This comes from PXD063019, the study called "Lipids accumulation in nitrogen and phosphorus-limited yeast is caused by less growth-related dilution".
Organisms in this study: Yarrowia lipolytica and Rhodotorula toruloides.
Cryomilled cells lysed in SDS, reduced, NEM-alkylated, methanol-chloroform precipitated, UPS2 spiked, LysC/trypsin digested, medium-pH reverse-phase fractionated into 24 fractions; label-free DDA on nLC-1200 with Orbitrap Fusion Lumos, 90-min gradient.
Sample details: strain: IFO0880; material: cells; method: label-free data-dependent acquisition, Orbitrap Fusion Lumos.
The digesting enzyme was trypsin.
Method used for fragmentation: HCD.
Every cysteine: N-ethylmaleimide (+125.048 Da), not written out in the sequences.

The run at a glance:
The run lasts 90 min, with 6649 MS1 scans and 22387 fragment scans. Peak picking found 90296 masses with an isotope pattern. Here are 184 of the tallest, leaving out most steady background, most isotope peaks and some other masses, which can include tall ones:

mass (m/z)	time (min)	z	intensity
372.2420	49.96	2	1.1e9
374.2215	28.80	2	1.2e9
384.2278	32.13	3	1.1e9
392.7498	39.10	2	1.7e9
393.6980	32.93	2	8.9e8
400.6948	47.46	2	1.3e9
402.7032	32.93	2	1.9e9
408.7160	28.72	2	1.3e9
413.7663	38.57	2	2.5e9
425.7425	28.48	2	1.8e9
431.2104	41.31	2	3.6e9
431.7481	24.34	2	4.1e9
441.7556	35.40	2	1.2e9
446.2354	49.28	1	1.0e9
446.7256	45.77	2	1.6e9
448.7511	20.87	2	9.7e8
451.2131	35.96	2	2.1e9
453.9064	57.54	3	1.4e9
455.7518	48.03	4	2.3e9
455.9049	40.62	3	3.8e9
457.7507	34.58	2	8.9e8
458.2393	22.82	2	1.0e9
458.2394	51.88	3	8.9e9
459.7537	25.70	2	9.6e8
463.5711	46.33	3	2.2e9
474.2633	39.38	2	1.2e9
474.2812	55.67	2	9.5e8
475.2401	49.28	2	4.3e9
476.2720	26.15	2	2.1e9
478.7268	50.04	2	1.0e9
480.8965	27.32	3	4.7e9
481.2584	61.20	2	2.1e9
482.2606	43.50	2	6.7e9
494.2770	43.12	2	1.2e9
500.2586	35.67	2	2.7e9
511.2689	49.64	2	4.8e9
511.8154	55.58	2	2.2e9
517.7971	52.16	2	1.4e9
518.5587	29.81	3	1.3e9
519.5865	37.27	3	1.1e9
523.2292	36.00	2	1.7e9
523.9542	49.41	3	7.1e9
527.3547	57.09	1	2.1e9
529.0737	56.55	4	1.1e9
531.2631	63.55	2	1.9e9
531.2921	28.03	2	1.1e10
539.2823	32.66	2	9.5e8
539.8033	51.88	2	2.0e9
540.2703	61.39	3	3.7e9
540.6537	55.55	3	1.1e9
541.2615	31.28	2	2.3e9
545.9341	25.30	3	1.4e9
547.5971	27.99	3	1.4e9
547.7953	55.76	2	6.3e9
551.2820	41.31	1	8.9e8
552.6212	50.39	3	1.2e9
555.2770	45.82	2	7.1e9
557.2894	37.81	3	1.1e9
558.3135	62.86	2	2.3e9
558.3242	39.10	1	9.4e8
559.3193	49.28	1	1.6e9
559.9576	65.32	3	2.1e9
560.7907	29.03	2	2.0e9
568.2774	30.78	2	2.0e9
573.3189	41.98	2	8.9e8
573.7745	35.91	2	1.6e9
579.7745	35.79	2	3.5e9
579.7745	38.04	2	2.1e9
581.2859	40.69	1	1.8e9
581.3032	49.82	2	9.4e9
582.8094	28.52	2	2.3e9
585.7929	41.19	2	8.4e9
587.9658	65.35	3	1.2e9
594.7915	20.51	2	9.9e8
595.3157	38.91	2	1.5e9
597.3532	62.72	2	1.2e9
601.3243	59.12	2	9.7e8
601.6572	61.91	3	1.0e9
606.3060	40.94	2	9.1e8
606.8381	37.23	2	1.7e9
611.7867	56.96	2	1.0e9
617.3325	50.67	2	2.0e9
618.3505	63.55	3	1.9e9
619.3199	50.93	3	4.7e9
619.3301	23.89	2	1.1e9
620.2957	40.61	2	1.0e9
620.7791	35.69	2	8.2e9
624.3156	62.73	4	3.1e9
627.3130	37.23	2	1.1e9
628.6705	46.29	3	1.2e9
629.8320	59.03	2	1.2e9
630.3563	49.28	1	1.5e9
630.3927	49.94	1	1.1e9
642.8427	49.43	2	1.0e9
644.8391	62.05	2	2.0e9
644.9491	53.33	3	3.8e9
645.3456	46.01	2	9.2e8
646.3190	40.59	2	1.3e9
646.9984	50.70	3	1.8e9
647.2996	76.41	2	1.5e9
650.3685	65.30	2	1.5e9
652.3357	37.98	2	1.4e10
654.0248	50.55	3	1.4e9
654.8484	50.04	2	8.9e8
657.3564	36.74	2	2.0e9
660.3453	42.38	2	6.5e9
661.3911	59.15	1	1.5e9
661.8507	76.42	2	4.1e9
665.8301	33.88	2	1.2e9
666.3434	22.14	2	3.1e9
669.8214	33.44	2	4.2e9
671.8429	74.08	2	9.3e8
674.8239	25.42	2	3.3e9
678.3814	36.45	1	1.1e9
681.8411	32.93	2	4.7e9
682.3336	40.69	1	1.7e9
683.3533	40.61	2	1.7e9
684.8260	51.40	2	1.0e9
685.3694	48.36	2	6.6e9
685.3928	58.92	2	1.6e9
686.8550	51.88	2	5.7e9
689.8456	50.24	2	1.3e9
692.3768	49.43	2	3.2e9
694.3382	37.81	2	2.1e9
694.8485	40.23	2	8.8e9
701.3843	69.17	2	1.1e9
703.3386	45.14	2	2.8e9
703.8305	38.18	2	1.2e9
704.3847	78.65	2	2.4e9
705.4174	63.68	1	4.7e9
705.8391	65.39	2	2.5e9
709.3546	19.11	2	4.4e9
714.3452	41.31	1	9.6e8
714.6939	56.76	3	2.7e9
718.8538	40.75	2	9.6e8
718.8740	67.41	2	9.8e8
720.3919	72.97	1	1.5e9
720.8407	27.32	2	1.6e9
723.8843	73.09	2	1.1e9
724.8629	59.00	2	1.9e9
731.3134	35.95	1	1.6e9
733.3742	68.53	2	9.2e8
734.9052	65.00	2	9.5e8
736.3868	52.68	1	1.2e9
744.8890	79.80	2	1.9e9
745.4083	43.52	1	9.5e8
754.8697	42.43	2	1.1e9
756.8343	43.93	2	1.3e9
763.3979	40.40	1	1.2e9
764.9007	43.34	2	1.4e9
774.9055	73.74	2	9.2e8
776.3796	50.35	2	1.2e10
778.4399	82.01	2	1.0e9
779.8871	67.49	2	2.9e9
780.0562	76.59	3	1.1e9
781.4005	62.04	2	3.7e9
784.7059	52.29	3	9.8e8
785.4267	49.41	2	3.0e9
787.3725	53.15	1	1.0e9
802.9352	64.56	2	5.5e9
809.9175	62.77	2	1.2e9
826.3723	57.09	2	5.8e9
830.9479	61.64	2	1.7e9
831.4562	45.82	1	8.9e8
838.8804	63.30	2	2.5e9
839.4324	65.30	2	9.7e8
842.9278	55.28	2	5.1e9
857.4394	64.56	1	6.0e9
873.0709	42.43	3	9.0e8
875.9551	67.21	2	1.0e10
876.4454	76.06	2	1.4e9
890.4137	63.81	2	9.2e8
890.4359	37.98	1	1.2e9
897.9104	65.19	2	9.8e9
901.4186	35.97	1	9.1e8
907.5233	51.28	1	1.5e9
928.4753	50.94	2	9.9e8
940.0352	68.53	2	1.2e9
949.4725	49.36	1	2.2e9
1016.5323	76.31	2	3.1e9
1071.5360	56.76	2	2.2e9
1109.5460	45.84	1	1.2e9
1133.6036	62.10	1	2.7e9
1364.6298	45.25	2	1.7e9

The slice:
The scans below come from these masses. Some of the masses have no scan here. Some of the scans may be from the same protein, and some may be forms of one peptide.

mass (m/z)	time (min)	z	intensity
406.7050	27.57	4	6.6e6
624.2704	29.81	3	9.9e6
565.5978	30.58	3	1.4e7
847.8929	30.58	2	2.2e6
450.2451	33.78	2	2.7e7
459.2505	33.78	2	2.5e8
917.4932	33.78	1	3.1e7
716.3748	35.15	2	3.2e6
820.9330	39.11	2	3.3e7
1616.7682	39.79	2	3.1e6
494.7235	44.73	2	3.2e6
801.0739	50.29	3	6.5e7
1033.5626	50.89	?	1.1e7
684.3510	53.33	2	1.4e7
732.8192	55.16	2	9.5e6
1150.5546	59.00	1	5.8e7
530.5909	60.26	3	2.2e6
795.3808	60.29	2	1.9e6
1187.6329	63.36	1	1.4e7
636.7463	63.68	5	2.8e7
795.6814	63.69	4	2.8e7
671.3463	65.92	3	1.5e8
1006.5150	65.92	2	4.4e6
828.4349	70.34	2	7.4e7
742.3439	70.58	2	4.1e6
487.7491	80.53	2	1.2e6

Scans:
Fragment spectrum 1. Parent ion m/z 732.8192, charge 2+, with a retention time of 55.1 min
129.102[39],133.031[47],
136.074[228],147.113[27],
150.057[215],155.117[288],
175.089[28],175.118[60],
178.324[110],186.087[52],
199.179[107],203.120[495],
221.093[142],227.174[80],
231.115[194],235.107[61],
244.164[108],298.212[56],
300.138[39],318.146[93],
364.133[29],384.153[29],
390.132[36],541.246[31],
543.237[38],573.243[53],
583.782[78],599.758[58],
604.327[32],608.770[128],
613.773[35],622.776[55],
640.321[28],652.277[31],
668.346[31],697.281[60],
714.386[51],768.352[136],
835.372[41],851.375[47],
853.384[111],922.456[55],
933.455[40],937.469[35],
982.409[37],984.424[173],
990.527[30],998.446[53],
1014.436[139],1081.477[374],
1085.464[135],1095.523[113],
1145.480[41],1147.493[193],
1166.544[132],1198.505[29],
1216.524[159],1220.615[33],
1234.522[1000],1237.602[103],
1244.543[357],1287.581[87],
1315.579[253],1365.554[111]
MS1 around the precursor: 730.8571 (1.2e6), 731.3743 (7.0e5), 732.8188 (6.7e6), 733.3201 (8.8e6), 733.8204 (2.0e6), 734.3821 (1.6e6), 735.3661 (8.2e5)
Peptide: VMSYMRPSEYAM - confident, 99%
Peaks accounted for: 1234.522 (y10) | 203.120 (a2) | 1081.477 (b9) | 1244.543 (b10) | 1315.579 (b11) | 136.074 (immonium Y) | 150.057 (y1) | 231.115 (b2) | 1147.493 (y9) | 984.424 (y8) | 1216.524 (y10-H2O) | 221.093 (y2) | 768.352 (b6) | 608.770 (y10-H2O++) | 853.384 (y7) | 1365.554 (y11) | 318.146 (b3) | 1287.581 (a11) | 235.107 (internal-YA) | 697.281 (y6) | 622.776 (b10++) | 835.372 (y7-H2O) | 300.138 (b3-H2O) | 613.773 (b10-H2O++) | 541.246 (b9++) | 384.153 (y3)

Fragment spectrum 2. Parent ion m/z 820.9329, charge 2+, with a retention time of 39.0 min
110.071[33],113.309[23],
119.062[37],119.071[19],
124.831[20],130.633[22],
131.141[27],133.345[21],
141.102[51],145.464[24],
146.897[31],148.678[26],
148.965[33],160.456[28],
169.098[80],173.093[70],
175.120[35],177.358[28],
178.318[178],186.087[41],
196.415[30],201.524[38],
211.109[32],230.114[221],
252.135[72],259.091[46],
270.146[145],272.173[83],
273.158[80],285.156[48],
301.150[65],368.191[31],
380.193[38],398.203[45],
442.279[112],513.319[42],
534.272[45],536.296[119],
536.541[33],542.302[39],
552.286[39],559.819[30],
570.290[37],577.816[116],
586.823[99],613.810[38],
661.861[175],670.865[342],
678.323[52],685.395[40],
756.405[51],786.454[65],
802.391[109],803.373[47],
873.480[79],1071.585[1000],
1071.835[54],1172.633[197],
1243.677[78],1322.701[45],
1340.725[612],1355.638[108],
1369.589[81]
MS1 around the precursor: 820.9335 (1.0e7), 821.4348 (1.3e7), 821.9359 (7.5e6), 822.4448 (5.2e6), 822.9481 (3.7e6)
Peptide: TAGAPATPTSTTAAPGLR - confident, 99%
Peaks accounted for: 1071.585 (y11) | 1340.725 (y14) | 670.865 (y14++) | 230.114 (b3) | 1172.633 (y12) | 661.861 (y14-H2O++) | 270.146 (internal-PAT) | 536.296 (y11++) | 577.816 (y12-H2O++) | 442.279 (y4) | 586.823 (y12++) | 273.158 (a4) | 169.098 (internal-AP) | 873.480 (y9) | 1243.677 (y13) | 252.135 (internal-PAT-H2O) | 173.093 (b2) | 301.150 (b4) | 786.454 (y8) | 141.102 (internal-AP-CO) | 398.203 (b5) | 1322.701 (y14-H2O) | 513.319 (y5) | 685.395 (y7) | 552.286 (b7-H2O) | 380.193 (b5-H2O) | 570.290 (b7) | 175.120 (y1)

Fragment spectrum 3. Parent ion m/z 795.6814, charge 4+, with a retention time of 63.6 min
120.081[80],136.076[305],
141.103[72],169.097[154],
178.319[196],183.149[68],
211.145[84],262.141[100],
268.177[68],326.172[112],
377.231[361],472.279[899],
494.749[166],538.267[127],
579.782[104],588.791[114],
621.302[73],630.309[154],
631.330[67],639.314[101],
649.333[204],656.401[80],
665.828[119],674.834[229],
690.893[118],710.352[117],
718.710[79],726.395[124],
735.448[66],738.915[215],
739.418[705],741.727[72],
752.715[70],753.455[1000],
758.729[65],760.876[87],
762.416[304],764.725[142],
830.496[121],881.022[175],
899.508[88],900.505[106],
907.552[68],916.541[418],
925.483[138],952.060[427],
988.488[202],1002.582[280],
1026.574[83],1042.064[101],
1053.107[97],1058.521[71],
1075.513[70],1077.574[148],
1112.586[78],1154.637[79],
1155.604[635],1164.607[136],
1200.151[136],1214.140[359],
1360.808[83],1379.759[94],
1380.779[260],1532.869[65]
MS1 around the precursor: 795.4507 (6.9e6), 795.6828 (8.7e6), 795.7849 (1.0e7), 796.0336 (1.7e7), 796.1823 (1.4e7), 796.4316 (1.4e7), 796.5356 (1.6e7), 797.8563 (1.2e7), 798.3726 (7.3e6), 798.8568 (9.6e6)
Peptide: KRPAASDFDSTTAATPRPVLASSVPAIPLDK - confident, 99%
Peaks accounted for: 753.455 (y7) | 472.279 (y4) | 1155.604 (b23-H2O++) | 952.060 (y19++) | 916.541 (y18++) | 377.231 (y7++) | 1214.140 (b24++) | 1002.582 (y20++) | 674.834 (b13++) | 988.488 (b9) | 881.022 (y17++) | 494.749 (b9++) | 630.309 (b12-H2O++) | 169.097 (internal-PA) | 1077.574 (b21++) | 1164.607 (b23++) | 538.267 (b10++) | 726.395 (b7) | 830.496 (y16++) | 665.828 (b13-H2O++) | 710.352 (b14++) | 588.791 (b11++) | 326.172 (internal-PLD) | 579.782 (b11-H2O++) | 639.314 (b12++) | 1042.064 (b20++) | 262.141 (y2) | 1053.107 (y21++) | 760.876 (b15++) | 211.145 (internal-IP) | 120.081 (immonium F) | 656.401 (y6) | 1112.586 (b22-NH3++) | 141.103 (internal-PA-CO) | 1075.513 (b10) | 183.149 (internal-IP-CO) | 268.177 (b2-NH3) | 735.448 (y7-H2O)

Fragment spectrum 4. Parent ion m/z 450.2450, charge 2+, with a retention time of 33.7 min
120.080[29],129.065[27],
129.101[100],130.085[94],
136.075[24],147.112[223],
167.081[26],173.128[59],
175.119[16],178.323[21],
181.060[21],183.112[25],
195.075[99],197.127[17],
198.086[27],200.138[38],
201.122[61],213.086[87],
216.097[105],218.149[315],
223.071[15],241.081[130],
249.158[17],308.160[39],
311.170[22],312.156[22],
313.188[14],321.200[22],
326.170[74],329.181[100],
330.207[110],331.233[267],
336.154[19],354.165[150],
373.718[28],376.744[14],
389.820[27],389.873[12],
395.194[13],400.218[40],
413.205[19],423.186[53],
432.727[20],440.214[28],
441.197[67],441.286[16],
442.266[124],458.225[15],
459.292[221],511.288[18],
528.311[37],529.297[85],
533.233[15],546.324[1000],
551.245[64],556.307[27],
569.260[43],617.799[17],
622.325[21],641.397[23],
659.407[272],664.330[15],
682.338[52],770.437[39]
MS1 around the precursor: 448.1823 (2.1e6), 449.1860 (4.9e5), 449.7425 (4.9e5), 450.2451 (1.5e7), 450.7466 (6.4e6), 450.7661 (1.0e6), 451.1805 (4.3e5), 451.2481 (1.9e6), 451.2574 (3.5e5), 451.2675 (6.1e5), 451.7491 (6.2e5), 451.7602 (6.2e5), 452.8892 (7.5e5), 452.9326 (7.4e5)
Peptide: EE[Dehydrated]LSQLAK - tentative, 55%; or E[Dehydrated]ELSQLAK - doubtful, 35%
Fragments explained for the first candidate: 546.324 (y5) | 218.149 (y2) | 659.407 (y6) | 331.233 (y3) | 147.112 (y1) | 459.292 (y4) | 354.165 (b3) | 241.081 (b2) | 442.266 (y4-NH3) | 330.207 (y6++) | 216.097 (internal-SQ) | 329.181 (internal-LSQ) | 129.101 (y1-H2O) | 130.085 (y1-NH3) | 213.086 (a2) | 529.297 (y5-NH3) | 326.170 (a3) | 441.197 (b4) | 551.245 (b5-H2O) | 201.122 (y2-NH3) | 423.186 (b4-H2O) | 682.338 (b6) | 569.260 (b5) | 400.218 (internal-SQLA) | 770.437 (y7) | 200.138 (y2-H2O) | 528.311 (y5-H2O) | 440.214 (internal-E[Dehydrated]LSQ) | 198.086 (internal-SQ-H2O) | 641.397 (y6-H2O) | 312.156 (internal-E[Dehydrated]LS) | 311.170 (internal-LSQ-H2O) | 321.200 (y6-H2O++) | 336.154 (b3-H2O) | 413.205 (a4) | 223.071 (b2-H2O) | 664.330 (b6-H2O) | 313.188 (internal-QLA)

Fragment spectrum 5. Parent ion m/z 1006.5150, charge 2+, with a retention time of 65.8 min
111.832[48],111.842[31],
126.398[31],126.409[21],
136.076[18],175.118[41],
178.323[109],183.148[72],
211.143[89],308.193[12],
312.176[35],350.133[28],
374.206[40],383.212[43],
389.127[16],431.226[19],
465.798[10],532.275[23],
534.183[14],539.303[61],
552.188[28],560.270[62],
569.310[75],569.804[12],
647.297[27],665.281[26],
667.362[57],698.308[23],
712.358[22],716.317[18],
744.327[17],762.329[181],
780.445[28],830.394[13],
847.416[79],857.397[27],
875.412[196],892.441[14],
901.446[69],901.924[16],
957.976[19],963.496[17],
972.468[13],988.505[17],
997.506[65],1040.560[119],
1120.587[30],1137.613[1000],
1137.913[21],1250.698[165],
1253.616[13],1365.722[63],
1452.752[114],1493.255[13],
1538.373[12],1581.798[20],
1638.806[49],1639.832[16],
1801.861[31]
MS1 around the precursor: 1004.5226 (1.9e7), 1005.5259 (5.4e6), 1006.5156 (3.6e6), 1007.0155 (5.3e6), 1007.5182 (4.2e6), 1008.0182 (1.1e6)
Peptide: PLYGESDLPPYIQGVAHR - confident, 99%
Peaks accounted for: 1137.613 (y10) | 875.412 (b8) | 762.329 (b7) | 1250.698 (y11) | 1040.560 (y9) | 1452.752 (y13) | 211.143 (b2) | 847.416 (a8) | 569.310 (y10++) | 183.148 (a2) | 901.446 (y16++) | 997.506 (prec-H2O++) | 1365.722 (y12) | 560.270 (b5) | 539.303 (y5) | 667.362 (y6) | 1638.806 (y15) | 383.212 (y3) | 175.118 (y1) | 374.206 (b3) | 312.176 (y2) | 1120.587 (y10-NH3) | 350.133 (internal-YGE) | 780.445 (y7) | 857.397 (b8-H2O) | 647.297 (b6) | 532.275 (a5) | 1581.798 (y14) | 431.226 (b4) | 136.076 (immonium Y) | 389.127 (internal-GESD) | 892.441 (y16-H2O++) | 972.468 (b9)

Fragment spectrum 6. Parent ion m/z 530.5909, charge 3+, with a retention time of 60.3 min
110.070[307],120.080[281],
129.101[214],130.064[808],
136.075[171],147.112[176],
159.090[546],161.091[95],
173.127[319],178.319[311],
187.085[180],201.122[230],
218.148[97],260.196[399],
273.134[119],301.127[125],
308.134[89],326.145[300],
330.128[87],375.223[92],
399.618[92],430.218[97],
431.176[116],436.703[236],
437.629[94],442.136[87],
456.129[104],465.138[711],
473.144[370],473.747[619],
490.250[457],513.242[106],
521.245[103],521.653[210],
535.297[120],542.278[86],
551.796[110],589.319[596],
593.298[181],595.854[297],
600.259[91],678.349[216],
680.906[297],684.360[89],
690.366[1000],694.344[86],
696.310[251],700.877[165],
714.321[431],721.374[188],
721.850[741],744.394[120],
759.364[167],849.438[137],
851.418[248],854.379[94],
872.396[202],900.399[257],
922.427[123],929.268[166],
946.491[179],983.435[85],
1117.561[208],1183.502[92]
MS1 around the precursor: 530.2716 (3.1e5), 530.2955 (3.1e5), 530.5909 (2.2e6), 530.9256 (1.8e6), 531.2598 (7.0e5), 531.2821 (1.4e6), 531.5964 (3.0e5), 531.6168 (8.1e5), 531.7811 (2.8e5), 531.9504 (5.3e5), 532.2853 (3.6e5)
Peptide: STHPFSGWTVDDLK - confident, 99%
Peaks accounted for: 690.366 (y6) | 589.319 (y5) | 159.090 (immonium W) | 490.250 (y4) | 714.321 (b7) | 260.196 (y2) | 110.070 (immonium H) | 326.145 (b3) | 120.080 (immonium F) | 900.399 (b8) | 696.310 (b7-H2O) | 129.101 (y1-H2O) | 147.112 (y1) | 431.176 (internal-TVDD) | 161.091 (a2) | 375.223 (y3) | 308.134 (b3-H2O) | 330.128 (internal-VDD) | 983.435 (b9-H2O)

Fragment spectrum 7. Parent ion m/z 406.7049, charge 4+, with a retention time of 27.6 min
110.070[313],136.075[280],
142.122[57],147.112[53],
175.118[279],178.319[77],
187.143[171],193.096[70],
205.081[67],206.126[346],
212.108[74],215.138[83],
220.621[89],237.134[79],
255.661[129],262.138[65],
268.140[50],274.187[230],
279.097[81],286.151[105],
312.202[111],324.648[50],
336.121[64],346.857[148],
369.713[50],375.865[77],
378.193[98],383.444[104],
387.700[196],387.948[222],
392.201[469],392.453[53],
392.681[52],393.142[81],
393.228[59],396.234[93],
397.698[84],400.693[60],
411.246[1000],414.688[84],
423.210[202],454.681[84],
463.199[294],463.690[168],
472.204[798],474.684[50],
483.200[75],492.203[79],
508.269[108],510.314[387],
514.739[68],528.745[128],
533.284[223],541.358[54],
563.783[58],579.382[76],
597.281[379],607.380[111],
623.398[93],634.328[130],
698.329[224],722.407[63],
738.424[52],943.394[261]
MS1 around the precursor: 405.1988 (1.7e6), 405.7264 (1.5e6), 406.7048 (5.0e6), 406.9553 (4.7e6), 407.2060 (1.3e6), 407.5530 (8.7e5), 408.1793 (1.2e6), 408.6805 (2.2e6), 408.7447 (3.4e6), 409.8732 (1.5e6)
Peptide: not identified

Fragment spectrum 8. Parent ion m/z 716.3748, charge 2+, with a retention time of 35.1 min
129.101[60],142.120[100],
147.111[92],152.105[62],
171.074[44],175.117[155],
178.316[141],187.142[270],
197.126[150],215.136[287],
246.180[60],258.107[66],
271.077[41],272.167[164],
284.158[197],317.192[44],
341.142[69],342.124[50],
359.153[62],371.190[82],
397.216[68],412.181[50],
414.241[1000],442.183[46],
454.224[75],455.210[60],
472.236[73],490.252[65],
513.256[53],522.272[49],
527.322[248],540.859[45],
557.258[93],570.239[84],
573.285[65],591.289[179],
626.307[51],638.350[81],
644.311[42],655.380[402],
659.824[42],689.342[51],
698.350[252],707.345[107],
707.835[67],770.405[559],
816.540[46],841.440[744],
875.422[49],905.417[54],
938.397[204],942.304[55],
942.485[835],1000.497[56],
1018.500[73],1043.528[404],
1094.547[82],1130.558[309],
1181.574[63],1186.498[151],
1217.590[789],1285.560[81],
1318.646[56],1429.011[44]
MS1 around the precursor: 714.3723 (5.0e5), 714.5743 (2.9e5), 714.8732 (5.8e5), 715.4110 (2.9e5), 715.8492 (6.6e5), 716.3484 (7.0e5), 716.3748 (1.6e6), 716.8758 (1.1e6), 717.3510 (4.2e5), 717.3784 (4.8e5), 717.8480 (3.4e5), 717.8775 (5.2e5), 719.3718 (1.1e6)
Peptide: LTSSTTADQLPAAR - confident, 99%
Peaks accounted for: 414.241 (y4) | 942.485 (y9) | 1217.590 (y12) | 841.440 (y8) | 770.405 (y7) | 1043.528 (y10) | 655.380 (y6) | 1130.558 (y11) | 215.136 (b2) | 187.142 (a2) | 527.322 (y5) | 284.158 (b3-H2O) | 591.289 (b6) | 175.117 (y1) | 197.126 (b2-H2O) | 371.190 (b4-H2O) | 638.350 (y6-NH3) | 454.224 (internal-DQLP) | 472.236 (b5-H2O) | 1018.500 (b10) | 397.216 (y4-NH3) | 490.252 (b5) | 573.285 (b6-H2O) | 1000.497 (b10-H2O) | 1318.646 (y13) | 905.417 (b9) | 513.256 (y10-H2O++) | 522.272 (y10++) | 317.192 (y3) | 659.824 (y13++) | 644.311 (b7-H2O)

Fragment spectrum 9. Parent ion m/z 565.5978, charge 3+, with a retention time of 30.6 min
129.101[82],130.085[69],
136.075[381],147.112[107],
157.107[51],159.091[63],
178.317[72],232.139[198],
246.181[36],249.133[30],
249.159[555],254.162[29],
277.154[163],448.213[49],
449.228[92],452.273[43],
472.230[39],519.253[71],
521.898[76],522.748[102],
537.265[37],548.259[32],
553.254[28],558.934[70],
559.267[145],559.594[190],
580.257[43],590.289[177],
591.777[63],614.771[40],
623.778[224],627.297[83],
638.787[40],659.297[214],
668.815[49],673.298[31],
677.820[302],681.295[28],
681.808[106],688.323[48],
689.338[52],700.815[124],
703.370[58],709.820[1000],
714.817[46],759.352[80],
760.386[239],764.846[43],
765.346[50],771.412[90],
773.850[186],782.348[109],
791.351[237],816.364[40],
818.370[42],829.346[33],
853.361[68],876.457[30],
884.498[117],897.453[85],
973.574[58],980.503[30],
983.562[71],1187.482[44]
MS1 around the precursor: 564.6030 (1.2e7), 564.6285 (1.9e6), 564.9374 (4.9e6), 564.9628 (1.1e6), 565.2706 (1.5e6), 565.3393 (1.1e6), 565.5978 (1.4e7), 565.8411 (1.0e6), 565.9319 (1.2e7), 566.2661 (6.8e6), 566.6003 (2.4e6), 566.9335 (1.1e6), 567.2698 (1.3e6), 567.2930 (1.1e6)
Peptide: LYTASDM[Oxidation]HGIAATDGR - confident, 99%
Peaks accounted for: 709.820 (y14++) | 249.159 (a2) | 136.075 (immonium Y) | 677.820 (y14-CH4SO++) | 760.386 (y8) | 791.351 (y15++) | 623.778 (y12++) | 659.297 (y13++) | 232.139 (y2) | 559.594 (prec-H2O+++) | 590.289 (y6) | 277.154 (b2) | 700.815 (y14-H2O++) | 782.348 (y15-H2O++) | 522.748 (y10++) | 449.228 (y9++) | 897.453 (y9) | 627.297 (y13-CH4SO++) | 759.352 (y15-CH4SO++) | 519.253 (y5) | 591.777 (y12-CH4SO++) | 703.370 (y7) | 157.107 (y1-H2O) | 448.213 (y4) | 580.257 (y11++) | 614.771 (y12-H2O++) | 548.259 (y11-CH4SO++) | 553.254 (b10++)

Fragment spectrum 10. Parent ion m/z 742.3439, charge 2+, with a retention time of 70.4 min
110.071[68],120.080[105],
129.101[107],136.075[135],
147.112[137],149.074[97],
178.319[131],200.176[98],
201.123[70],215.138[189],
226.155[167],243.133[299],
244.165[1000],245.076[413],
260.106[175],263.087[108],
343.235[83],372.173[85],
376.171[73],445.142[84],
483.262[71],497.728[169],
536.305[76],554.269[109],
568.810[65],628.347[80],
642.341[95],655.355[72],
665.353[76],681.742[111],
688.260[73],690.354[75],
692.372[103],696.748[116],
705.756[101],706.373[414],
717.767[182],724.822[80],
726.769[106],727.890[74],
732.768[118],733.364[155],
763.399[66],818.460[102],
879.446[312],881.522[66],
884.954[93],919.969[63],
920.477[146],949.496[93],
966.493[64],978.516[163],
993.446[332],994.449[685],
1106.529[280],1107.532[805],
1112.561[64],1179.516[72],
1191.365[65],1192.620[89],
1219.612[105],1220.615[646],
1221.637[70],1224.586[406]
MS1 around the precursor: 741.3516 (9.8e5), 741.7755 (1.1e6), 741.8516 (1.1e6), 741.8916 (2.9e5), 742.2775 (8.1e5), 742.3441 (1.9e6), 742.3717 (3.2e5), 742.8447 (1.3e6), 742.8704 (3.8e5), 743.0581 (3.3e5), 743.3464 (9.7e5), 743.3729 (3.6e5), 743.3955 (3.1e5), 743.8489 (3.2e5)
Peptide: M[Oxidation]QCVDVEFLEK isolated at M+2 - tentative, 50%; or another sequence or form - tentative, 50%
Peaks accounted for: 879.446 (y7) | 978.516 (y8) | 147.112 (y1) | 129.101 (y1-H2O) | 120.080 (immonium F) | 665.353 (y5) | 536.305 (y4)

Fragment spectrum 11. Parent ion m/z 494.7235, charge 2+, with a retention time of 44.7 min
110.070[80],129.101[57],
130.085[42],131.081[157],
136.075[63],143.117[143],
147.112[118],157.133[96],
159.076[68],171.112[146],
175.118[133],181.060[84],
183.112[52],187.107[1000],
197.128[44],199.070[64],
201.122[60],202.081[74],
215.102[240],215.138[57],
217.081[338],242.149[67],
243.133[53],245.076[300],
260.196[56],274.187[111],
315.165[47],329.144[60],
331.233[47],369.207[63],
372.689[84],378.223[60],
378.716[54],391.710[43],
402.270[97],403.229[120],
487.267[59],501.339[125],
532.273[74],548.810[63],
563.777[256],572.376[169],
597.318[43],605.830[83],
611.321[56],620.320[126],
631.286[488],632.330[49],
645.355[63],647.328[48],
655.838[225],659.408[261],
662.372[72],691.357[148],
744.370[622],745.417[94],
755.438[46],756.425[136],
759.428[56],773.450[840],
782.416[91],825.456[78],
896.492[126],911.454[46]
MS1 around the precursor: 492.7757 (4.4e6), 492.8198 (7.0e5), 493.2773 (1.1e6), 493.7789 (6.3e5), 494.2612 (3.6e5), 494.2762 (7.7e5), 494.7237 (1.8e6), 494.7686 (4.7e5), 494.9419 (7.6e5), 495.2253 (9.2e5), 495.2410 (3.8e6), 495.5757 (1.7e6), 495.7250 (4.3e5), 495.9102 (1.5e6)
Peptide: DELCEVR - confident, 98%
Peaks accounted for: 744.370 (y5) | 631.286 (y4) | 217.081 (a2) | 245.076 (b2) | 175.118 (y1) | 403.229 (y3) | 274.187 (y2) | 372.689 (y5++)

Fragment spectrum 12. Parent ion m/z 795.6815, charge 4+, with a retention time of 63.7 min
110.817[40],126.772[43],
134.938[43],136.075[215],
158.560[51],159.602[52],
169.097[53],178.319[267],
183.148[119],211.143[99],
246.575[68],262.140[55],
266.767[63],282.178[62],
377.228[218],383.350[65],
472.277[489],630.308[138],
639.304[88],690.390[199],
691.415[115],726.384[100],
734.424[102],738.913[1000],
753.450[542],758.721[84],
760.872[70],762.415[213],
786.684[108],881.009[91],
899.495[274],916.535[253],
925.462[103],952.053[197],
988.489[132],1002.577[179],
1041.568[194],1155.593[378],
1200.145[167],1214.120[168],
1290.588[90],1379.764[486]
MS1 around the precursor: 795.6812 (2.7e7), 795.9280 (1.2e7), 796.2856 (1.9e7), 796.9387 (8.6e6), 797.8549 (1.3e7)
The same precursor as scan 3 and at about the same time. Recurring here: scan 3's y2, y4, y7, y7++, y17++, y18++, y19++ and y20++.
Peptide: KRPAASDFDSTTAATPRPVLASSVPAIPLDK - fairly confident, 90%
Peaks accounted for: 753.450 (y7) | 472.277 (y4) | 1155.593 (b23-H2O++) | 916.535 (y18++) | 377.228 (y7++) | 952.053 (y19++) | 1002.577 (y20++) | 1214.120 (b24++) | 630.308 (b12-H2O++) | 988.489 (b9) | 726.384 (b7) | 881.009 (y17++) | 639.304 (b12++) | 760.872 (b15++) | 262.140 (y2) | 169.097 (internal-PA)
Another precursor seems to contribute: IPPQLAAPELVQTGR (2+, m/z 795.45): 211.143 (b2) | 691.415 (b7) | 899.495 (y8) | 1041.568 (y10) | 1379.764 (y13)

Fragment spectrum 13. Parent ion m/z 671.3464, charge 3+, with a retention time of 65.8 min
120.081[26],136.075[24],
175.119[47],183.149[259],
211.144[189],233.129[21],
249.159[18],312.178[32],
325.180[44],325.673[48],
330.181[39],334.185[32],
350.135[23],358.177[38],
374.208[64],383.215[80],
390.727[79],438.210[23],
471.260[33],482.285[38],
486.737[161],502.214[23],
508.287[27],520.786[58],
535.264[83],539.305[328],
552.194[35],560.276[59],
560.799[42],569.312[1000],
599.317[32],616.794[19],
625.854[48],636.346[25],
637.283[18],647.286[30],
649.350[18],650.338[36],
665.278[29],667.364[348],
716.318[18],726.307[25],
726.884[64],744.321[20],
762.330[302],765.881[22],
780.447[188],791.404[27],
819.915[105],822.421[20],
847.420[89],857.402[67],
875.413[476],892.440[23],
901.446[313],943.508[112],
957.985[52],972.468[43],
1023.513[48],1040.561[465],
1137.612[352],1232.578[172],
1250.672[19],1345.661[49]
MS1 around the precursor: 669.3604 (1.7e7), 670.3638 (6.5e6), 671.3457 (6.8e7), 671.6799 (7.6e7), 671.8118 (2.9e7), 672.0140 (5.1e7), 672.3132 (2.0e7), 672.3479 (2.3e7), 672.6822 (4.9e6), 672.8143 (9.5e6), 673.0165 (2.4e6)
The same neutral mass as scan 5, at another charge and at about the same time. Shared peaks include scan 5's y3, y5, y6, y7, y9, y10, y10++ and y16++.
Peptide: PLYGESDLPPYIQGVAHR - confident, 99%
Peaks accounted for: 569.312 (y10++) | 875.413 (b8) | 1040.561 (y9) | 1137.612 (y10) | 667.364 (y6) | 539.305 (y5) | 901.446 (y16++) | 762.330 (b7) | 183.149 (a2) | 211.144 (b2) | 780.447 (y7) | 1232.578 (b11) | 943.508 (y8) | 819.915 (y15++) | 847.420 (a8) | 383.215 (y3) | 390.727 (y7++) | 857.402 (b8-H2O) | 726.884 (y13++) | 374.208 (b3) | 560.276 (b5) | 520.786 (y9++) | 957.985 (y17++) | 1345.661 (b12) | 325.673 (y6-NH3++) | 625.854 (y11++) | 175.119 (y1) | 972.468 (b9) | 560.799 (y10-NH3++) | 358.177 (internal-PPY) | 482.285 (y4) | 650.338 (y6-NH3) | 471.260 (internal-LPPY) | 334.185 (y6++) | 312.178 (y2) | 599.317 (internal-PPYIQ) | 791.404 (y14++) | 136.075 (immonium Y) | 892.440 (y16-H2O++) | 350.135 (internal-YGE) | 744.321 (b7-H2O)

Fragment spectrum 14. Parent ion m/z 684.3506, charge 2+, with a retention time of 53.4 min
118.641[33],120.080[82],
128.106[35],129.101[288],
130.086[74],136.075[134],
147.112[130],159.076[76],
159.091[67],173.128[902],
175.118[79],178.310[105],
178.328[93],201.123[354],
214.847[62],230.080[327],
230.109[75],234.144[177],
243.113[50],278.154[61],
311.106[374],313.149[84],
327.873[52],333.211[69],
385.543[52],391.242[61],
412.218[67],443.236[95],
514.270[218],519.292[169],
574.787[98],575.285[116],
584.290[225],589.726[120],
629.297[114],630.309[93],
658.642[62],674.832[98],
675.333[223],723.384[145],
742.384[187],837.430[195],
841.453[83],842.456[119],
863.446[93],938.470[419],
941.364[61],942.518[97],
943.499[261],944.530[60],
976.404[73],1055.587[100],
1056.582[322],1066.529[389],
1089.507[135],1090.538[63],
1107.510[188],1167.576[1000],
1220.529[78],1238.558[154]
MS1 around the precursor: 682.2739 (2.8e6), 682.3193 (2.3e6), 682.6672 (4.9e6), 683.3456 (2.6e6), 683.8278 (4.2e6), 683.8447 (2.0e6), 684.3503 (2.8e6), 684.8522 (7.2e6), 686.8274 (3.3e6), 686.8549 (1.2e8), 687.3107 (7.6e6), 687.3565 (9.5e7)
Peptide: TVTGATNGFWVSK - confident, 99%
Peaks accounted for: 1167.576 (y11) | 173.128 (a2) | 938.470 (y8) | 1066.529 (y10) | 201.123 (b2) | 129.101 (y1-H2O) | 584.290 (y11++) | 837.430 (y7) | 234.144 (y2) | 519.292 (y4) | 723.384 (y6) | 147.112 (y1) | 575.285 (y11-H2O++) | 120.080 (immonium F) | 159.076 (internal-TG) | 130.086 (y1-NH3) | 333.211 (y3) | 159.091 (immonium W) | 412.218 (b5-H2O)

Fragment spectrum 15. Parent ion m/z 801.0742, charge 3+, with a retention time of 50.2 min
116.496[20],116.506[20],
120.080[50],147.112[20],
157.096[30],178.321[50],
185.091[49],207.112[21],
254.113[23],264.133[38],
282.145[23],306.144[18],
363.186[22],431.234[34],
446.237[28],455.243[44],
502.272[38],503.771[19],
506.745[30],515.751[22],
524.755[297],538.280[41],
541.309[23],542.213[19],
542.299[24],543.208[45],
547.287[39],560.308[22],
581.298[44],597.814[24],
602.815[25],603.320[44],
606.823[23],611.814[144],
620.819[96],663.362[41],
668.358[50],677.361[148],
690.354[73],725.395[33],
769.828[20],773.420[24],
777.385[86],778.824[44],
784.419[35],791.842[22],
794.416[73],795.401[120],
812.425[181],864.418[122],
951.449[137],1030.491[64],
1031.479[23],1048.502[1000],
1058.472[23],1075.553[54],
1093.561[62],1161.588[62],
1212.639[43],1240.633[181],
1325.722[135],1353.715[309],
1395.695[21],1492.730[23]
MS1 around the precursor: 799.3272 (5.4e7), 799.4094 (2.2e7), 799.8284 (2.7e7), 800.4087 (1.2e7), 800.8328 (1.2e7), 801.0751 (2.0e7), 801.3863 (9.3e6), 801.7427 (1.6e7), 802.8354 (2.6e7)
Peptide: LSRPSPSSPPSFLPSSSSTAANAR - confident, 99%
Peaks accounted for: 1048.502 (y11) | 1353.715 (b13) | 524.755 (y11++) | 812.425 (b8) | 1240.633 (b12) | 677.361 (b13++) | 611.814 (b12-H2O++) | 951.449 (y10) | 1325.722 (a13) | 864.418 (y9) | 795.401 (y16++) | 620.819 (b12++) | 777.385 (y8) | 794.416 (b8-H2O) | 690.354 (y7) | 1030.491 (y11-H2O) | 1093.561 (b11) | 1161.588 (y12) | 1075.553 (b11-H2O) | 120.080 (immonium F) | 668.358 (b13-H2O++) | 185.091 (internal-PS) | 581.298 (y12++) | 455.243 (b9++) | 603.320 (y6) | 1212.639 (a12) | 538.280 (b11-H2O++) | 547.287 (b11++) | 502.272 (y5) | 264.133 (internal-PSP-H2O) | 431.234 (y4) | 725.395 (b7) | 157.096 (internal-PS-CO) | 446.237 (b9-H2O++) | 542.299 (internal-PPSFL) | 541.309 (b5) | 282.145 (internal-PSP) | 1031.479 (y11-NH3) | 1492.730 (y15) | 515.751 (y11-H2O++) | 1395.695 (y14) | 503.771 (b10++)

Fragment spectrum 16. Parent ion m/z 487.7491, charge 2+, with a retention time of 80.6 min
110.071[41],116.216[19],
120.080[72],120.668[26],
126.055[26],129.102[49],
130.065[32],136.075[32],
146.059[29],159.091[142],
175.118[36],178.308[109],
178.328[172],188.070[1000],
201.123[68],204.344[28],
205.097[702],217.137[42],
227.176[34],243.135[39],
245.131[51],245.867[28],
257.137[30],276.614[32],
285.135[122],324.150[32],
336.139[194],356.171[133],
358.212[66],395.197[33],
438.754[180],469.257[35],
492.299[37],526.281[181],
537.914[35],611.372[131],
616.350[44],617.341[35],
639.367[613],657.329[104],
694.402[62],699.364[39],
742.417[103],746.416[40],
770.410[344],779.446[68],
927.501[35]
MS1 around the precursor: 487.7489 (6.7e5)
Peptide: FHALGIMW - confident, 99%
Peaks accounted for: 205.097 (y1) | 639.367 (b6) | 770.410 (b7) | 336.139 (y2) | 526.281 (b5) | 159.091 (immonium W) | 356.171 (b3) | 611.372 (a6) | 285.135 (b2) | 120.080 (immonium F) | 245.131 (internal-IM) | 217.137 (internal-IM-CO) | 110.071 (immonium H) | 469.257 (b4) | 257.137 (a2)

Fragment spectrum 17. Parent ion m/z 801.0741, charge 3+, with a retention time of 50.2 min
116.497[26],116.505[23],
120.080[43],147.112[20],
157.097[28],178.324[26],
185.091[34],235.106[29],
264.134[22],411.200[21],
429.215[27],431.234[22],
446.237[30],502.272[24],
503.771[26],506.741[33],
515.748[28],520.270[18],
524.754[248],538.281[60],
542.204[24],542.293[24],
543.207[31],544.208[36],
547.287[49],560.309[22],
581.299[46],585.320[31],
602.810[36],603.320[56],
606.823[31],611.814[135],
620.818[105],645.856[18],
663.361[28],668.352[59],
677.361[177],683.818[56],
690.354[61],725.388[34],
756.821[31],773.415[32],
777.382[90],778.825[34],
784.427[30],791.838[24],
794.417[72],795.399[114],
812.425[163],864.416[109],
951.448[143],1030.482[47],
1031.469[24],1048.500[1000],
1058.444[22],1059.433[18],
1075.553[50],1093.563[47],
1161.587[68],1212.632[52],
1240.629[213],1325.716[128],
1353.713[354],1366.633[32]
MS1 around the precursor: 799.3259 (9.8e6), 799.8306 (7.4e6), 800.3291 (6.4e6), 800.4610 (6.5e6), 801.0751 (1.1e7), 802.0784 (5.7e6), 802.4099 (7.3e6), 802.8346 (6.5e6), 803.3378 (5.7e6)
The same precursor as scan 15 and at about the same time. Recurring here: scan 15's y8, y9, y10, y11, y11++, y12, y12++ and y16++.
Peptide: LSRPSPSSPPSFLPSSSSTAANAR - confident, 99%
Peaks accounted for: 1048.500 (y11) | 1353.713 (b13) | 524.754 (y11++) | 1240.629 (b12) | 677.361 (b13++) | 812.425 (b8) | 951.448 (y10) | 611.814 (b12-H2O++) | 1325.716 (a13) | 795.399 (y16++) | 864.416 (y9) | 620.818 (b12++) | 777.382 (y8) | 794.417 (b8-H2O) | 1161.587 (y12) | 690.354 (y7) | 538.281 (b11-H2O++) | 668.352 (b13-H2O++) | 603.320 (y6) | 1212.632 (a12) | 1075.553 (b11-H2O) | 547.287 (b11++) | 1030.482 (y11-H2O) | 1093.563 (b11) | 581.299 (y12++) | 120.080 (immonium F) | 185.091 (internal-PS) | 725.388 (b7) | 446.237 (b9-H2O++) | 784.427 (a8) | 235.106 (internal-SF) | 515.748 (y11-H2O++) | 157.097 (internal-PS-CO) | 429.215 (internal-PPSF) | 503.771 (b10++) | 1031.469 (y11-NH3) | 542.293 (internal-PPSFL) | 502.272 (y5) | 431.234 (y4)

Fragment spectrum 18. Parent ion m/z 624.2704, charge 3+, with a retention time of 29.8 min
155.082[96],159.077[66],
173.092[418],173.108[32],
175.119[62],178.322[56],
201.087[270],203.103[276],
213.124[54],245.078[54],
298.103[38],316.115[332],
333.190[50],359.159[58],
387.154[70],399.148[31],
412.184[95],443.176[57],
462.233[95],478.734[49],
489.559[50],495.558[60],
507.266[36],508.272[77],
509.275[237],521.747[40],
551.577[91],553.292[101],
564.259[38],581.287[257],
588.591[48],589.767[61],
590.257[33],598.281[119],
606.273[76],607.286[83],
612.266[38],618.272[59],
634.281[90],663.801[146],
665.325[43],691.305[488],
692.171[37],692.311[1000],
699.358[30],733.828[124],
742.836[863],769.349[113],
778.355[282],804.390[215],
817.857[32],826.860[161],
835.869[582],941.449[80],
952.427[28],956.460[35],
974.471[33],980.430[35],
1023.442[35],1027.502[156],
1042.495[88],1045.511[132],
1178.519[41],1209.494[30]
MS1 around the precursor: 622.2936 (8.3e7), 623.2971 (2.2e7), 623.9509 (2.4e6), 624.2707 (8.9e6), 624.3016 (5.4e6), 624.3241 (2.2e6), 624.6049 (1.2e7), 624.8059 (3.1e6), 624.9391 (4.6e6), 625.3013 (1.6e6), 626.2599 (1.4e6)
Peptide: AEDATGM[Oxidation]HTHLGGDEASR - confident, 98%
Peaks accounted for: 692.311 (y13++) | 742.836 (y14++) | 835.869 (y16++) | 691.305 (y7) | 173.092 (a2) | 316.115 (b3) | 778.355 (y15++) | 201.087 (b2) | 804.390 (y8) | 826.860 (y16-H2O++) | 663.801 (y12++) | 733.828 (y14-H2O++) | 769.349 (y15-H2O++) | 462.233 (y4) | 634.281 (y6) | 1042.495 (y10) | 941.449 (y9) | 387.154 (b4) | 159.077 (internal-TG) | 175.119 (y1) | 618.272 (prec-H2O+++) | 359.159 (a4) | 443.176 (internal-TGM[Oxidation]H) | 245.078 (internal-ED) | 333.190 (y3) | 521.747 (y10++) | 298.103 (b3-H2O)

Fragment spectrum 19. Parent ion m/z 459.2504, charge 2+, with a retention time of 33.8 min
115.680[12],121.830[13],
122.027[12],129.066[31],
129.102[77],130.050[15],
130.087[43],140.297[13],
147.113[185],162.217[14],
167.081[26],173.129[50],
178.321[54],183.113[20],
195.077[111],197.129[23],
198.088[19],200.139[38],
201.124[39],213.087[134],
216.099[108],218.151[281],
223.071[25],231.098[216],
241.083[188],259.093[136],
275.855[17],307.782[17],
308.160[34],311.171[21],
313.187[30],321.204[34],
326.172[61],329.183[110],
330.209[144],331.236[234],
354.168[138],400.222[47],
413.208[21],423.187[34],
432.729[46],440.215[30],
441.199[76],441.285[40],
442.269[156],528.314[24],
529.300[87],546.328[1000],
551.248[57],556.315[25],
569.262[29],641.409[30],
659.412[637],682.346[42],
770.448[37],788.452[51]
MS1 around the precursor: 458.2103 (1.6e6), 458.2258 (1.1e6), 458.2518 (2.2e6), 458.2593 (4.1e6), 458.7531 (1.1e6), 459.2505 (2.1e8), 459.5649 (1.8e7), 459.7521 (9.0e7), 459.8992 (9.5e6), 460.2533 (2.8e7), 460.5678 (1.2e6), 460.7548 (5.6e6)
Peptide: EELSQLAK - confident, 98%
Peaks accounted for: 546.328 (y5) | 659.412 (y6) | 218.151 (y2) | 331.236 (y3) | 231.098 (a2) | 241.083 (b2-H2O) | 147.113 (y1) | 442.269 (y4-NH3) | 330.209 (y6++) | 354.168 (b3-H2O) | 259.093 (b2) | 329.183 (internal-LSQ) | 216.099 (internal-SQ) | 529.300 (y5-NH3) | 129.102 (y1-H2O) | 441.199 (b4-H2O) | 788.452 (y7) | 400.222 (internal-SQLA) | 130.087 (y1-NH3) | 682.346 (b6-H2O) | 441.285 (y4-H2O) | 201.124 (y2-NH3) | 200.139 (y2-H2O) | 770.448 (y7-H2O) | 321.204 (y6-H2O++) | 313.187 (internal-QLA) | 569.262 (b5-H2O) | 528.314 (y5-H2O) | 311.171 (internal-LSQ-H2O) | 198.088 (internal-SQ-H2O)

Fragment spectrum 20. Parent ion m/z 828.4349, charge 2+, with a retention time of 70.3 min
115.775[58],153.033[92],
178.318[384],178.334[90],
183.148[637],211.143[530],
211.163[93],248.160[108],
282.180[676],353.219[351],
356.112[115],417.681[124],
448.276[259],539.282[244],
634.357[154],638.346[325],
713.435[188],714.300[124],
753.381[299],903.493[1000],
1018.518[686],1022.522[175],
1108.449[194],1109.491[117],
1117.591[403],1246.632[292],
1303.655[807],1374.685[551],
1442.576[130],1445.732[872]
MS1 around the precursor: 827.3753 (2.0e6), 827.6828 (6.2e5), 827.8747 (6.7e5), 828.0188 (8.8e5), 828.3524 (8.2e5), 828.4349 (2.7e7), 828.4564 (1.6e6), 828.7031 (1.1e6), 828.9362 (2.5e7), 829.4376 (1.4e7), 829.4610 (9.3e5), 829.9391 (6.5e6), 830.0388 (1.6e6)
Peptide: PLAAGEVDPTAWSLTK - fairly confident, 90%
Peaks accounted for: 903.493 (y8) | 1445.732 (y14) | 1303.655 (y12) | 1018.518 (y9) | 282.180 (b3) | 183.148 (a2) | 1374.685 (y13) | 211.143 (b2) | 1117.591 (y10) | 353.219 (b4) | 638.346 (b7) | 753.381 (b8) | 1246.632 (y11) | 448.276 (y4) | 539.282 (b6) | 1022.522 (b11) | 634.357 (y5) | 248.160 (y2)

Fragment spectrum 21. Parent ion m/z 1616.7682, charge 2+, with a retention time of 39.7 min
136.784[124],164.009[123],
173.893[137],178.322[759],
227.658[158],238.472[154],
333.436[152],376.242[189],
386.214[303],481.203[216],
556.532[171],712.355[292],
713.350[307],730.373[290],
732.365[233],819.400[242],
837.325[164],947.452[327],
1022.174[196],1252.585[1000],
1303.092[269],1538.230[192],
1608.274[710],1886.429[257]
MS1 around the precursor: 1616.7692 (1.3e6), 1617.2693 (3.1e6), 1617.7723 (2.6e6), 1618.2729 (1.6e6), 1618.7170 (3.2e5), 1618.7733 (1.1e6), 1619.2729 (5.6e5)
Peptide: QASGATITPSTAGPSAATGGPASTSSAGASGTSTPNR - tentative, 60%; or another sequence or form - tentative, 40%
Peaks accounted for: 1608.274 (prec-NH3++) | 947.452 (y10) | 713.350 (b8-NH3) | 386.214 (y3) | 712.355 (b8-H2O) | 730.373 (b8) | 819.400 (y8) | 732.365 (y7)

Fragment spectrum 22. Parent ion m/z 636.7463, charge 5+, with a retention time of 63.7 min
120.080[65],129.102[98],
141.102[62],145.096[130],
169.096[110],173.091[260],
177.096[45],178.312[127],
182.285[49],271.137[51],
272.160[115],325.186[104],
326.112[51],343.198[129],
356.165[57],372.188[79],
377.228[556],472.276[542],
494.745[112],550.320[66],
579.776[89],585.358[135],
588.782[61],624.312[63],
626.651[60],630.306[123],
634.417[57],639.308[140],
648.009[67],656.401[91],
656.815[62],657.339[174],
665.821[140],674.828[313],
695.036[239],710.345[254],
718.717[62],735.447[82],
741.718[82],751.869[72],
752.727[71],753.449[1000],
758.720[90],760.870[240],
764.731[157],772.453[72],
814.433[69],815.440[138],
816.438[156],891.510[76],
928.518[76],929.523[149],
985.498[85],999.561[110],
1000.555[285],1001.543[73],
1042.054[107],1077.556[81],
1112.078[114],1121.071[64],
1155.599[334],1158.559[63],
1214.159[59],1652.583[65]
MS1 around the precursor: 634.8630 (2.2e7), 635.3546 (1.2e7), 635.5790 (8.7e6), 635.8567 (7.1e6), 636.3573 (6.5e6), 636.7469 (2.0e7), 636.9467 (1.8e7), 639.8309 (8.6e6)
Same neutral mass as scan 3, in a different charge state and at about the same time. The peaks in common include that scan's b14++, b15++, b20++, b21++, y4, y6, y7 and y7++.
Peptide: KRPAASDFDSTTAATPRPVLASSVPAIPLDK - confident, 99%
Peaks accounted for: 753.449 (y7) | 377.228 (y7++) | 472.276 (y4) | 1155.599 (b23-H2O++) | 674.828 (b13++) | 173.091 (internal-TA) | 710.345 (b14++) | 760.870 (b15++) | 695.036 (b20+++) | 657.339 (b19+++) | 639.308 (b12++) | 665.821 (b13-H2O++) | 585.358 (y5) | 145.096 (internal-TA-CO) | 630.306 (b12-H2O++) | 272.160 (internal-LAS) | 1112.078 (b22-H2O++) | 494.745 (b9++) | 169.096 (internal-PA) | 1042.054 (b20++) | 129.102 (y1-H2O) | 656.401 (y6) | 579.776 (b11-H2O++) | 985.498 (b19++) | 735.447 (y7-H2O) | 1077.556 (b21++) | 751.869 (b15-H2O++) | 120.080 (immonium F) | 1121.071 (b22++) | 624.312 (b18+++) | 1158.559 (b11-H2O) | 718.717 (b21+++) | 141.102 (internal-PA-CO) | 588.782 (b11++)

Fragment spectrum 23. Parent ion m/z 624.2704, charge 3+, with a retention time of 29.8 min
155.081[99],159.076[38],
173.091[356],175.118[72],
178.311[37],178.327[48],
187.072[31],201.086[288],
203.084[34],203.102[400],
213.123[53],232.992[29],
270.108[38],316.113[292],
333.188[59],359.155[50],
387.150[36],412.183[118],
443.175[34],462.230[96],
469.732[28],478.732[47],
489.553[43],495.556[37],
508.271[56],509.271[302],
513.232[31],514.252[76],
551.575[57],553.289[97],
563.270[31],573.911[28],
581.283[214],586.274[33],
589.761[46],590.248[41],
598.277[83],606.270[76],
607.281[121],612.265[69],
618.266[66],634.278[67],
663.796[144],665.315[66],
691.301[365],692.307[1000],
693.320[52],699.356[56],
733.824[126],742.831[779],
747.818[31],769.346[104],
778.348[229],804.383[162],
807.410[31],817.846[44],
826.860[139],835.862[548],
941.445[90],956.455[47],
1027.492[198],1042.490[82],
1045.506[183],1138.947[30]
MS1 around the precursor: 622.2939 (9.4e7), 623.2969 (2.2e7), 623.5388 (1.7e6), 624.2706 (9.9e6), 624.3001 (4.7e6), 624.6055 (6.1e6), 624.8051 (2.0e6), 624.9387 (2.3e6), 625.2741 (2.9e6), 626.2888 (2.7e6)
The same precursor as scan 18 and at about the same time. The peaks in common include that scan's y8, y9, y10, y12++, y13++, y14++, y15++ and y16++.
Peptide: AEDATGM[Oxidation]HTHLGGDEASR - confident, 98%
Peaks accounted for: 692.307 (y13++) | 742.831 (y14++) | 835.862 (y16++) | 691.301 (y7) | 173.091 (a2) | 316.113 (b3) | 201.086 (b2) | 778.348 (y15++) | 804.383 (y8) | 663.796 (y12++) | 826.860 (y16-H2O++) | 733.824 (y14-H2O++) | 769.346 (y15-H2O++) | 462.230 (y4) | 941.445 (y9) | 1042.490 (y10) | 175.118 (y1) | 634.278 (y6) | 618.266 (prec-H2O+++) | 333.188 (y3) | 359.155 (a4) | 159.076 (internal-TG) | 387.150 (b4) | 187.072 (internal-DA) | 513.232 (y10-NH3++)

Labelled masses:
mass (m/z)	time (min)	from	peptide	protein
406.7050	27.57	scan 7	not assigned	-
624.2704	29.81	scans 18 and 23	AEDATGM[Oxidation]HTHLGGDEASR	Clu domain-containing protein (A0A0K3C7H3)
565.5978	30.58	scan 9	LYTASDM[Oxidation]HGIAATDGR	Clu domain-containing protein (A0A0K3C7H3)
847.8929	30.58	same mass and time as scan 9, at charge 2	LYTASDM[Oxidation]HGIAATDGR	Clu domain-containing protein (A0A0K3C7H3)
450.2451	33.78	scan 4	EE[Dehydrated]LSQLAK (site uncertain)	BY PROTMAP: gi|472580641|gb|EMS18425.1| NADH:ubiquinone oxidoreductase 21kD subunit [Rhodosporidium toruloides NP11] gi|647397128|emb|CDR39920.1| RHTO0S04e12024g1_1 [Rhodosporidium toruloides] (A0A0K3CJC5)
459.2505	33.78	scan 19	EELSQLAK	BY PROTMAP: gi|472580641|gb|EMS18425.1| NADH:ubiquinone oxidoreductase 21kD subunit [Rhodosporidium toruloides NP11] gi|647397128|emb|CDR39920.1| RHTO0S04e12024g1_1 [Rhodosporidium toruloides] (A0A0K3CJC5)
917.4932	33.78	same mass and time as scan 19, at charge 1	EELSQLAK	BY PROTMAP: gi|472580641|gb|EMS18425.1| NADH:ubiquinone oxidoreductase 21kD subunit [Rhodosporidium toruloides NP11] gi|647397128|emb|CDR39920.1| RHTO0S04e12024g1_1 [Rhodosporidium toruloides] (A0A0K3CJC5)
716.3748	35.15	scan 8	LTSSTTADQLPAAR	Clu domain-containing protein (A0A0K3C7H3)
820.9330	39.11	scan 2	TAGAPATPTSTTAAPGLR	BY PROTMAP: gi|472581845|gb|EMS19560.1| WD repeat protein 44 [Rhodosporidium toruloides NP11] gi|647402584|emb|CDR48817.1| RHTO0S20e02036g1_1 [Rhodosporidium toruloides] (A0A0K3CMQ7)
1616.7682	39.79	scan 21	QASGATITPSTAGPSAATGGPASTSSAGASGTSTPNR (uncertain)	BY PROTMAP: gi|472581845|gb|EMS19560.1| WD repeat protein 44 [Rhodosporidium toruloides NP11] gi|647402584|emb|CDR48817.1| RHTO0S20e02036g1_1 [Rhodosporidium toruloides] (A0A0K3CMQ7), if the peptide is right
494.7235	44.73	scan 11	DELCEVR	Cell wall surface anchor family protein (A0A0K3CQ97)
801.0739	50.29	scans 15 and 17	LSRPSPSSPPSFLPSSSSTAANAR	BY PROTMAP: gi|472581845|gb|EMS19560.1| WD repeat protein 44 [Rhodosporidium toruloides NP11] gi|647402584|emb|CDR48817.1| RHTO0S20e02036g1_1 [Rhodosporidium toruloides] (A0A0K3CMQ7)
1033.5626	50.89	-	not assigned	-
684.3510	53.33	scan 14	TVTGATNGFWVSK	Clu domain-containing protein (A0A0K3C7H3)
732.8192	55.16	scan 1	VMSYMRPSEYAM	BY PROTMAP: gi|472580641|gb|EMS18425.1| NADH:ubiquinone oxidoreductase 21kD subunit [Rhodosporidium toruloides NP11] gi|647397128|emb|CDR39920.1| RHTO0S04e12024g1_1 [Rhodosporidium toruloides] (A0A0K3CJC5)
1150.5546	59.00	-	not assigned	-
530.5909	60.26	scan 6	STHPFSGWTVDDLK	Clu domain-containing protein (A0A0K3C7H3)
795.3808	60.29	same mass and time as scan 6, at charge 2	STHPFSGWTVDDLK	Clu domain-containing protein (A0A0K3C7H3)
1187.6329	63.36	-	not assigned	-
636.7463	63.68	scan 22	KRPAASDFDSTTAATPRPVLASSVPAIPLDK	Cell wall surface anchor family protein (A0A0K3CQ97)
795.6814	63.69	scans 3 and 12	KRPAASDFDSTTAATPRPVLASSVPAIPLDK	Cell wall surface anchor family protein (A0A0K3CQ97)
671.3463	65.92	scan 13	PLYGESDLPPYIQGVAHR	BY PROTMAP: gi|472580641|gb|EMS18425.1| NADH:ubiquinone oxidoreductase 21kD subunit [Rhodosporidium toruloides NP11] gi|647397128|emb|CDR39920.1| RHTO0S04e12024g1_1 [Rhodosporidium toruloides] (A0A0K3CJC5)
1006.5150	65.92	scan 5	PLYGESDLPPYIQGVAHR	BY PROTMAP: gi|472580641|gb|EMS18425.1| NADH:ubiquinone oxidoreductase 21kD subunit [Rhodosporidium toruloides NP11] gi|647397128|emb|CDR39920.1| RHTO0S04e12024g1_1 [Rhodosporidium toruloides] (A0A0K3CJC5)
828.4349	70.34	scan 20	PLAAGEVDPTAWSLTK	-
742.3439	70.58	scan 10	M[Oxidation]QCVDVEFLEK isolated at M+2 (only a guess)	Clu domain-containing protein (A0A0K3C7H3), if the peptide is right
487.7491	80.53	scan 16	FHALGIMW	Clu domain-containing protein (A0A0K3C7H3)

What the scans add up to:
- Scans 1, 4, 5, 13 and 19: 3 peptides of BY PROTMAP: gi|472580641|gb|EMS18425.1| NADH:ubiquinone oxidoreductase 21kD subunit [Rhodosporidium toruloides NP11] gi|647397128|emb|CDR39920.1| RHTO0S04e12024g1_1 [Rhodosporidium toruloides] (FGENESH: predicted gene_8.473, A0A0K3CJC5). These scans cover residues 26-37, 107-114 and 118-135 of its 169 residues.
- Scans 2, 15 and 17: 2 peptides of BY PROTMAP: gi|472581845|gb|EMS19560.1| WD repeat protein 44 [Rhodosporidium toruloides NP11] gi|647402584|emb|CDR48817.1| RHTO0S20e02036g1_1 [Rhodosporidium toruloides] (FGENESH: predicted gene_15.86, A0A0K3CMQ7). These scans cover residues 139-162 and 703-720 of its 1139 residues. Scan 21 may belong here too.
- Scans 3, 11, 12 and 22: 2 peptides of Cell wall surface anchor family protein (FGENESH: predicted gene_14.66, A0A0K3CQ97). These scans cover residues 347-353 and 1878-1908 of its 1981 residues.
- Scans 6, 8, 9, 14, 16, 18 and 23: 6 peptides of Clu domain-containing protein (FGENESH: predicted gene_2.689, A0A0K3C7H3). These scans cover residues 287-300, 356-368, 461-474, 548-565, 725-740 and 1210-1217 of its 1531 residues. Scan 10 may belong here too.